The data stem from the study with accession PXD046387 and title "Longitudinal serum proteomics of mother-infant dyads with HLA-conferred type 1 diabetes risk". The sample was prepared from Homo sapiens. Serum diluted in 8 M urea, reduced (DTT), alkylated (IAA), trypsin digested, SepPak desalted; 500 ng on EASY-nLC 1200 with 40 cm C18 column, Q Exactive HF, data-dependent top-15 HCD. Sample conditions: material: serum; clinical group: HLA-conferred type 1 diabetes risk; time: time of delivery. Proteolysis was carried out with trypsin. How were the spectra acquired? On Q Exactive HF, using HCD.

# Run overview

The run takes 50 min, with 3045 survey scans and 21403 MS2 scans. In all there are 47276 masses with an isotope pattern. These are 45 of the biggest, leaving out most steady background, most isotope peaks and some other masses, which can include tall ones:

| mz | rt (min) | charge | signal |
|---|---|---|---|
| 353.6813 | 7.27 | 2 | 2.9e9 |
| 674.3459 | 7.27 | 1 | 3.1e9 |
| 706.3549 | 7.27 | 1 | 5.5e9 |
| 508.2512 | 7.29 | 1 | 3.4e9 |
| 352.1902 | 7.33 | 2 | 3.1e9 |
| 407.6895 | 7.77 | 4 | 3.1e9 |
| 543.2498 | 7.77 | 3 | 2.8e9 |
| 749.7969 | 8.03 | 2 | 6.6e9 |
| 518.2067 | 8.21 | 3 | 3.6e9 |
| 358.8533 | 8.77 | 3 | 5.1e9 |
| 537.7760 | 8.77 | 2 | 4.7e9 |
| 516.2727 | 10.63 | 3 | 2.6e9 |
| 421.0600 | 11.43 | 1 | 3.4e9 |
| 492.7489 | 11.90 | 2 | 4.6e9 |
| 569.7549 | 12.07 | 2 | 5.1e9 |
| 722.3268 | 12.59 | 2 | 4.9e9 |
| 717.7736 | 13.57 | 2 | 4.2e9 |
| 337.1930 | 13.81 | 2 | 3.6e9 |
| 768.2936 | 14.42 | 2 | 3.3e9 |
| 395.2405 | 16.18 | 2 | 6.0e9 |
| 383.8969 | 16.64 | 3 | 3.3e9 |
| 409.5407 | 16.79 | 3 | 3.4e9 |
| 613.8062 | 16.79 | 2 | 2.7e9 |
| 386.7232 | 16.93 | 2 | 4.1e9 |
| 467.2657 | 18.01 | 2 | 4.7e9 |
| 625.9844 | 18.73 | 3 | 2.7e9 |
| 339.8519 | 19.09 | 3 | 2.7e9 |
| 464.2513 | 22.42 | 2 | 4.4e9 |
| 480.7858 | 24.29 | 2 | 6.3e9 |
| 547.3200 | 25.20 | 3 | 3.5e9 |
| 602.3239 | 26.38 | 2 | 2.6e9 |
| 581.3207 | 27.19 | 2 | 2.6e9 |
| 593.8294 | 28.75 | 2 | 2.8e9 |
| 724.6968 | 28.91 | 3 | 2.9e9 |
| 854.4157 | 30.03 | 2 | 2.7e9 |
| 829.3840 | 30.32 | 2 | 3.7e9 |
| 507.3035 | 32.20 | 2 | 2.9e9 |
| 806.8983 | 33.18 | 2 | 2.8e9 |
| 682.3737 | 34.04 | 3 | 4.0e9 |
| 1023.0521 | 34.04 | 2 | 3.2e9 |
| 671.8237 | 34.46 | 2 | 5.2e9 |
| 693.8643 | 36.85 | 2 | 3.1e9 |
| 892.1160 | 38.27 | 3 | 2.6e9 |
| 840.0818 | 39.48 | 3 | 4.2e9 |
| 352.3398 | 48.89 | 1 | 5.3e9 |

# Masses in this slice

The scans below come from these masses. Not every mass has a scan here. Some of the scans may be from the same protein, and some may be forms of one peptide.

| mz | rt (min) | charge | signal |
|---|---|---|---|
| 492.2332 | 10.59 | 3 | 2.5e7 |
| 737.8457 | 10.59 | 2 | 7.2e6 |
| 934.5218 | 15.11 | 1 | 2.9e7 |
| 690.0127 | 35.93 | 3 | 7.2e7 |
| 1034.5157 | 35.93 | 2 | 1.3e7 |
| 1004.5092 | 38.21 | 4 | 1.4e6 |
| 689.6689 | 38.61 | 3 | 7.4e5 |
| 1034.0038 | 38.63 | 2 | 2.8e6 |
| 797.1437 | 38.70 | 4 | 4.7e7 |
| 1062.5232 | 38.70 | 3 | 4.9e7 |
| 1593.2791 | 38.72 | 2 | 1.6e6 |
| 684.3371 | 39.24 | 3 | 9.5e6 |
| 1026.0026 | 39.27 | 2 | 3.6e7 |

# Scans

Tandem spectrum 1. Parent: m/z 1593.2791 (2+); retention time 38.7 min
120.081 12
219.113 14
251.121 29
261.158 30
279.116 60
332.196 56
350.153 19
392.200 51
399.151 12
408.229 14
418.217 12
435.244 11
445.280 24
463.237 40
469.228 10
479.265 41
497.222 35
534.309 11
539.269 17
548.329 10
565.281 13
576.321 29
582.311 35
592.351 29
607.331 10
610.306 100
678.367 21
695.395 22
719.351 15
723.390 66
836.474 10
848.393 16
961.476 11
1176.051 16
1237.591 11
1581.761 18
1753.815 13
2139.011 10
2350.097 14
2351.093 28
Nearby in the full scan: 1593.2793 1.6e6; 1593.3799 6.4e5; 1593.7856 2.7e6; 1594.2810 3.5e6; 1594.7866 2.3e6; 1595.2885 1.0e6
Leading candidate: MFIFAILPDGEVVGDSEKFEIENC[Carbamidomethyl]LANK (prob. 0.99)
What each peak is: 610.31 is b(5), 723.39 is b(6), 279.12 is b(2), 332.20 is y(3), 392.20 is b(3), 479.27 is FIFA internal, 582.31 is a(5), 261.16 is y(2), 251.12 is a(2), 2351.09 is y(21) 13C, 445.28 is y(4), 695.40 is a(6), 1581.76 is y(13), 539.27 is b(4), 848.39 is y(7), 719.35 is y(6), 219.11 is FA internal, 2350.10 is y(21), 408.23 is FIF internal, 1753.82 is y(15), 399.15 is PDGE internal, 120.08 is imm F, 961.48 is y(8), 1237.59 is y(10), 836.47 is b(7)

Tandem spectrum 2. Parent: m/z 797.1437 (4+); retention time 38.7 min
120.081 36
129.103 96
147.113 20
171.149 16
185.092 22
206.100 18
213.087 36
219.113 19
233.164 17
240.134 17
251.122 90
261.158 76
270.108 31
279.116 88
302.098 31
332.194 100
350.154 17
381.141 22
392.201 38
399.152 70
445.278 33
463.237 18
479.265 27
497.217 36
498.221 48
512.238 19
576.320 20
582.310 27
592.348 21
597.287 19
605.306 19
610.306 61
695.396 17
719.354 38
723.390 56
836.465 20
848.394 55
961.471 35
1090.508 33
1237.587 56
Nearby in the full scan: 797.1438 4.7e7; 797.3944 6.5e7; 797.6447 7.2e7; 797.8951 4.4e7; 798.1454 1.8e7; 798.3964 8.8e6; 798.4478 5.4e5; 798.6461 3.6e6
Same neutral mass as scan 1, in a different charge state and at about the same time. Recurring here: scan 1's b(7), y(2), y(3), y(4), y(6), y(7), y(8) and y(10).
Leading candidate: MFIFAILPDGEVVGDSEKFEIENC[Carbamidomethyl]LANK (prob. 0.99)
What each peak is: 332.19 is y(3), 129.10 is y(1)-H2O, 251.12 is a(2), 279.12 is b(2), 261.16 is y(2), 399.15 is PDGE internal, 610.31 is b(5), 1237.59 is y(10), 723.39 is b(6), 848.39 is y(7), 498.22 is PDGEV internal, 392.20 is b(3), 719.35 is y(6), 213.09 is PD internal, 120.08 is imm F, 961.47 is y(8), 1090.51 is y(9), 445.28 is y(4), 302.10 is DGE internal, 270.11 is PDG internal, 582.31 is a(5), 479.27 is FIFA internal, 185.09 is PD-CO internal, 147.11 is y(1), 836.47 is b(7), 597.29 is PDGEVV internal, 219.11 is FA internal, 605.31 is y(5), 695.40 is a(6)

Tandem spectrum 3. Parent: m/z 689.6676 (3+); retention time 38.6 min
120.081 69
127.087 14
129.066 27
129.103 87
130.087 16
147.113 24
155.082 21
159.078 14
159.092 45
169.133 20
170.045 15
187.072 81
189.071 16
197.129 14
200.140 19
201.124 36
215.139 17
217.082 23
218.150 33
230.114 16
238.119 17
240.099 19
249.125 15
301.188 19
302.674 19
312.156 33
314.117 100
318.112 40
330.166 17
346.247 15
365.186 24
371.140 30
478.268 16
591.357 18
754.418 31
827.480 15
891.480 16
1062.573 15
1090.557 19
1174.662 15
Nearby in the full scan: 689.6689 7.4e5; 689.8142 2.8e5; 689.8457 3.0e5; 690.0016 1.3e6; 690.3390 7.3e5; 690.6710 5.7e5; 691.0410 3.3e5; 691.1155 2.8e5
Leading candidate: [Gln->pyro-Glu]-QAMGELSELSFHYLIM[Oxidation]AK (prob. 0.99)
What each peak is: 314.12 is b(3), 129.10 is y(1)-H2O, 120.08 is imm F, 318.11 is MGE internal, 201.12 is y(2)-NH3, 218.15 is y(2), 312.16 is ELS-H2O internal, 754.42 is y(6), 371.14 is b(4), 365.19 is y(3), 147.11 is y(1), 155.08 is a(2), 200.14 is y(2)-H2O, 301.19 is y(3)-CH4SO, 591.36 is y(5), 330.17 is ELS internal, 478.27 is y(4), 130.09 is y(1)-NH3, 891.48 is y(7), 827.48 is y(7)-CH4SO, 1174.66 is y(10)-CH4SO

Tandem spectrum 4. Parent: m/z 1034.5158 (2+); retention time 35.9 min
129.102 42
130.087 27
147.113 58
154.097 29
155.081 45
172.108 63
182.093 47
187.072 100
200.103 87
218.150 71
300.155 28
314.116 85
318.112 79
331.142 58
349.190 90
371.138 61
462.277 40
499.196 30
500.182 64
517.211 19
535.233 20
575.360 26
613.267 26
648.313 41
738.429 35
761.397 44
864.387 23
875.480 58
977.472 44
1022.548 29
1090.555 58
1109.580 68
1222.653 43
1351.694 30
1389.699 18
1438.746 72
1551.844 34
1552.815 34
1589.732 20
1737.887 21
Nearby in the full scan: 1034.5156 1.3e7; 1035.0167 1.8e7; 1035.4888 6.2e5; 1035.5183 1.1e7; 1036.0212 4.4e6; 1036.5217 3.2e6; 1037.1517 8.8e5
Leading candidate: QAMGELSELSFHYLIMAK (prob. 0.99)
What each peak is: 187.07 is GE internal, 349.19 is y(3), 200.10 is b(2), 314.12 is b(3)-NH3, 318.11 is MGE internal, 1438.75 is y(12), 218.15 is y(2), 1109.58 is y(9), 500.18 is b(5)-NH3, 172.11 is a(2), 371.14 is b(4)-NH3, 331.14 is b(3), 147.11 is y(1), 875.48 is y(7), 182.09 is b(2)-H2O, 1222.65 is y(10), 129.10 is y(1)-H2O, 462.28 is y(4), 738.43 is y(6), 1551.84 is y(13), 1351.69 is y(11), 499.20 is b(5)-H2O, 1022.55 is y(8), 300.16 is GEL internal, 130.09 is y(1)-NH3, 613.27 is b(6)-NH3, 575.36 is y(5), 1737.89 is y(15), 535.23 is SFHY internal, 1589.73 is b(14)-NH3, 517.21 is b(5)

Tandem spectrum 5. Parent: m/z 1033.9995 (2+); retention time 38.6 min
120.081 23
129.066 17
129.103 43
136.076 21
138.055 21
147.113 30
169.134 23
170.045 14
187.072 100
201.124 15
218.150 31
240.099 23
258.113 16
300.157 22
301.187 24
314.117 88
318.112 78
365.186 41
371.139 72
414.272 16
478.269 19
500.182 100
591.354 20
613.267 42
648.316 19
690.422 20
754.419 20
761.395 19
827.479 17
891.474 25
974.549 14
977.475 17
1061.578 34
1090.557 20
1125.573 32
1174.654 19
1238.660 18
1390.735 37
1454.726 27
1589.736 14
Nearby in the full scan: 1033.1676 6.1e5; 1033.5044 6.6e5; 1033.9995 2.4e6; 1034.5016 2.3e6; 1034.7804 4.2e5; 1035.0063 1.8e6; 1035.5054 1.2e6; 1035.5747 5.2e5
The same neutral mass as scan 3, in a different charge state and at about the same time. Recurring here: scan 3's b(4), y(1), y(2), y(3), y(4), y(5), y(6) and y(7).
Leading candidate: [Gln->pyro-Glu]-QAMGELSELSFHYLIM[Oxidation]AK (prob. 0.99)
What each peak is: 500.18 is b(5), 187.07 is GE internal, 314.12 is b(3), 318.11 is MGE internal, 371.14 is b(4), 129.10 is y(1)-H2O, 613.27 is b(6), 365.19 is y(3), 1390.74 is y(12)-CH4SO, 1061.58 is y(9)-CH4SO, 1125.57 is y(9), 218.15 is y(2), 147.11 is y(1), 1454.73 is y(12), 891.47 is y(7), 301.19 is y(3)-CH4SO, 120.08 is imm F, 300.16 is GEL internal, 136.08 is imm Y, 690.42 is y(6)-CH4SO, 754.42 is y(6), 591.35 is y(5), 478.27 is y(4), 1238.66 is y(10), 827.48 is y(7)-CH4SO, 414.27 is y(4)-CH4SO, 201.12 is y(2)-NH3, 1589.74 is b(14), 974.55 is y(8)-CH4SO

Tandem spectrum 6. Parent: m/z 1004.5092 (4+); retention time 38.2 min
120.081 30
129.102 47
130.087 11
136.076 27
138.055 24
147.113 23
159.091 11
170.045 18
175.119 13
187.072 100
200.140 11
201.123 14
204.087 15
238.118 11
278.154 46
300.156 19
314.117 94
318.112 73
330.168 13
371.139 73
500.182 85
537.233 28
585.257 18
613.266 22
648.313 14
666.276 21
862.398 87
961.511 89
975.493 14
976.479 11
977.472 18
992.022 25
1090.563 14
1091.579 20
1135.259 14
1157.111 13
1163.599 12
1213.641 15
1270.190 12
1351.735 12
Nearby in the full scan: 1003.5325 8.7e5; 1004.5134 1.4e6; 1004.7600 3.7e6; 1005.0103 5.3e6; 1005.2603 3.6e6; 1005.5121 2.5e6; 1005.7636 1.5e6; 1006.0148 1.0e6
Compared with scan 5, the neutral mass is about 1948.02 Da heavier. Shared peaks include scan 5's b(3), b(4), b(5), b(6) and y(1).
Leading candidate: [Gln->pyro-Glu]-QAMGELSELSFHYLIMAKGVIVRSGTHTLPVESGDMK (prob. 0.90)
What each peak is: 187.07 is GE internal, 314.12 is b(3), 862.40 is y(8), 500.18 is b(5), 371.14 is b(4), 318.11 is MGE internal, 129.10 is y(1)-H2O, 278.15 is y(2), 120.08 is imm F, 537.23 is y(5), 136.08 is imm Y, 992.02 is y(19)²⁺, 147.11 is y(1), 613.27 is b(6), 666.28 is y(6), 1091.58 is y(21)²⁺, 300.16 is GEL internal, 1213.64 is y(23)²⁺, 201.12 is LS internal, 1157.11 is y(22)²⁺, 330.17 is ELS internal, 1270.19 is y(24)²⁺, 1351.74 is y(25)²⁺, 200.14 is AK internal, 130.09 is y(1)-NH3

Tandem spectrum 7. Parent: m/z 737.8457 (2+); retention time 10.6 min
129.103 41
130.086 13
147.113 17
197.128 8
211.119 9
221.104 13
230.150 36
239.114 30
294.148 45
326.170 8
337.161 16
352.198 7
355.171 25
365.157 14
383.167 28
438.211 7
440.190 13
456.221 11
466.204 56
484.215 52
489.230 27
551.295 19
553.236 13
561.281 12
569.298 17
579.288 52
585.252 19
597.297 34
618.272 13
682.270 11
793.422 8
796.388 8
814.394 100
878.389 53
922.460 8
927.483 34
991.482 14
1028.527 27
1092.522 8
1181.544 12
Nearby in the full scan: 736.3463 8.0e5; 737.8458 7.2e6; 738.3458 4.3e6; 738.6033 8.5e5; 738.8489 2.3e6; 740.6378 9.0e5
Leading candidate: SGTHTLPVESGDM[Oxidation]K (prob. 0.98)
What each peak is: 814.39 is y(8)-CH4SO, 878.39 is y(8), 484.22 is b(5), 579.29 is b(6)-H2O, 294.15 is y(2), 129.10 is y(1)-H2O, 230.15 is y(2)-CH4SO, 597.30 is b(6), 927.48 is y(9)-CH4SO, 239.11 is TH internal, 383.17 is b(4), 1028.53 is y(10)-CH4SO, 489.23 is y(5)-CH4SO, 355.17 is a(4), 585.25 is PVESGD internal, 147.11 is y(1), 991.48 is y(9), 365.16 is b(4)-H2O, 221.10 is TH-H2O internal, 618.27 is y(6)-CH4SO, 130.09 is y(1)-NH3, 1181.54 is b(12), 456.22 is a(5), 682.27 is y(6), 211.12 is TH-CO internal, 1092.52 is y(10), 793.42 is b(8), 922.46 is b(9), 197.13 is PV internal, 326.17 is PVE internal, 352.20 is HTL internal

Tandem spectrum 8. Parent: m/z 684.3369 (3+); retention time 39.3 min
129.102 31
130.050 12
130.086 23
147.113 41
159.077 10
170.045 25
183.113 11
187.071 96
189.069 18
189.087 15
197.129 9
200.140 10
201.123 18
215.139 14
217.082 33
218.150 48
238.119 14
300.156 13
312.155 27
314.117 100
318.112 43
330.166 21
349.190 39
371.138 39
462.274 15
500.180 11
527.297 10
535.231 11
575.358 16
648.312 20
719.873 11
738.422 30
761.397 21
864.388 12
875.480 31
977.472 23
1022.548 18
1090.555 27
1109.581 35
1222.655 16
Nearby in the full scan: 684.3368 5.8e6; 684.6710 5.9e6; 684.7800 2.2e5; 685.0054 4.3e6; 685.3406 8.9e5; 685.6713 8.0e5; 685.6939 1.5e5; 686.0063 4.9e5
Against scan 3, this peptide measures about 15.99 Da lighter. Recurring here: scan 3's b(3), b(4), y(1) and y(2). Moved by the same mass: scan 3's y(3) to 349.19, y(4) to 462.27, y(5) to 575.36, y(6) to 738.42, y(7) to 875.48.
Leading candidate: [Gln->pyro-Glu]-QAMGELSELSFHYLIMAK (prob. 0.99)
What each peak is: 314.12 is b(3), 187.07 is GE internal, 218.15 is y(2), 318.11 is MGE internal, 147.11 is y(1), 349.19 is y(3), 371.14 is b(4), 1109.58 is y(9), 217.08 is SE internal, 875.48 is y(7), 129.10 is y(1)-H2O, 738.42 is y(6), 312.16 is ELS-H2O internal, 130.09 is y(1)-NH3, 330.17 is ELS internal, 201.12 is y(2)-NH3, 1022.55 is y(8), 189.07 is MG internal, 1222.66 is y(10), 575.36 is y(5), 462.27 is y(4), 189.09 is SE-CO internal, 300.16 is GEL internal, 719.87 is y(12)²⁺, 535.23 is SFHY internal, 500.18 is b(5), 159.08 is GE-CO internal, 527.30 is HYLI internal, 200.14 is y(2)-H2O

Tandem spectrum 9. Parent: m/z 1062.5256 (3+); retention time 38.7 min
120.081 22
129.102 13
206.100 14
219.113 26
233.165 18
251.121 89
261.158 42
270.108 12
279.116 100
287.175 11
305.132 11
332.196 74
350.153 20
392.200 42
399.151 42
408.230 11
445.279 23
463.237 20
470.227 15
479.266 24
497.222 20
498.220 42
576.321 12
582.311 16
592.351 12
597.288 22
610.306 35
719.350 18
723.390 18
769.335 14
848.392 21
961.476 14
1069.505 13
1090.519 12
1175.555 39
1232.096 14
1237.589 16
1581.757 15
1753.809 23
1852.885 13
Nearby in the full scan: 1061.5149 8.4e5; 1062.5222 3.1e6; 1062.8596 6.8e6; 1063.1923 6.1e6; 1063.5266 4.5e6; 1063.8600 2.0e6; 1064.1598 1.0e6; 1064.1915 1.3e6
Same neutral mass as scan 2, at another charge and at about the same time. The peaks in common include scan 2's y(2), y(3), y(4), y(6), y(7), y(8), y(9) and y(10).
Leading candidate: MFIFAILPDGEVVGDSEKFEIENC[Carbamidomethyl]LANK (prob. 0.98)
What each peak is: 279.12 is b(2), 251.12 is a(2), 332.20 is y(3), 498.22 is PDGEV internal, 261.16 is y(2), 392.20 is b(3), 399.15 is PDGE internal, 1175.56 is y(21)²⁺, 610.31 is b(5), 219.11 is FA internal, 479.27 is FIFA internal, 445.28 is y(4), 1753.81 is y(15), 597.29 is PDGEVV internal, 120.08 is imm F, 848.39 is y(7), 719.35 is y(6), 723.39 is b(6), 582.31 is a(5), 1237.59 is y(10), 1581.76 is y(13), 961.48 is y(8), 1232.10 is y(22)²⁺, 1069.51 is y(19)²⁺, 1852.89 is y(16), 129.10 is y(1)-H2O, 1090.52 is y(9), 270.11 is PDG internal, 408.23 is FIF internal

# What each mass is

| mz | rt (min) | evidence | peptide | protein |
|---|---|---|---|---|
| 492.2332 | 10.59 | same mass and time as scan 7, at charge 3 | SGTHTLPVESGDM[Oxidation]K | PZP |
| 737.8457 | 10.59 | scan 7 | SGTHTLPVESGDM[Oxidation]K | PZP |
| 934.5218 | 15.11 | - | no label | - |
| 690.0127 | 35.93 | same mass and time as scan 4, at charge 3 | QAMGELSELSFHYLIMAK | PZP |
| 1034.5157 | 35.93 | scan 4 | QAMGELSELSFHYLIMAK | PZP |
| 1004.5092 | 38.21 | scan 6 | [Gln->pyro-Glu]-QAMGELSELSFHYLIMAKGVIVRSGTHTLPVESGDMK | PZP |
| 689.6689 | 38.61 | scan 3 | [Gln->pyro-Glu]-QAMGELSELSFHYLIM[Oxidation]AK | PZP |
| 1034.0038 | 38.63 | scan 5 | [Gln->pyro-Glu]-QAMGELSELSFHYLIM[Oxidation]AK | PZP |
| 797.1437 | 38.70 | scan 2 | MFIFAILPDGEVVGDSEKFEIENC[Carbamidomethyl]LANK | PZP |
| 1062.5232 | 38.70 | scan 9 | MFIFAILPDGEVVGDSEKFEIENC[Carbamidomethyl]LANK | PZP |
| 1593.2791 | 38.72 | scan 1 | MFIFAILPDGEVVGDSEKFEIENC[Carbamidomethyl]LANK | PZP |
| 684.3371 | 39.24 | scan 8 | [Gln->pyro-Glu]-QAMGELSELSFHYLIMAK | PZP |
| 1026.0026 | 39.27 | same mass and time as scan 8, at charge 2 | [Gln->pyro-Glu]-QAMGELSELSFHYLIMAK | PZP |

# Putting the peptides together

- Scans 1, 2, 3, 4, 5, 6, 7, 8 and 9: 4 peptides of Pregnancy zone protein (PZP, P20742). These scans cover residues 481-517 and 536-563 of its 1482 residues.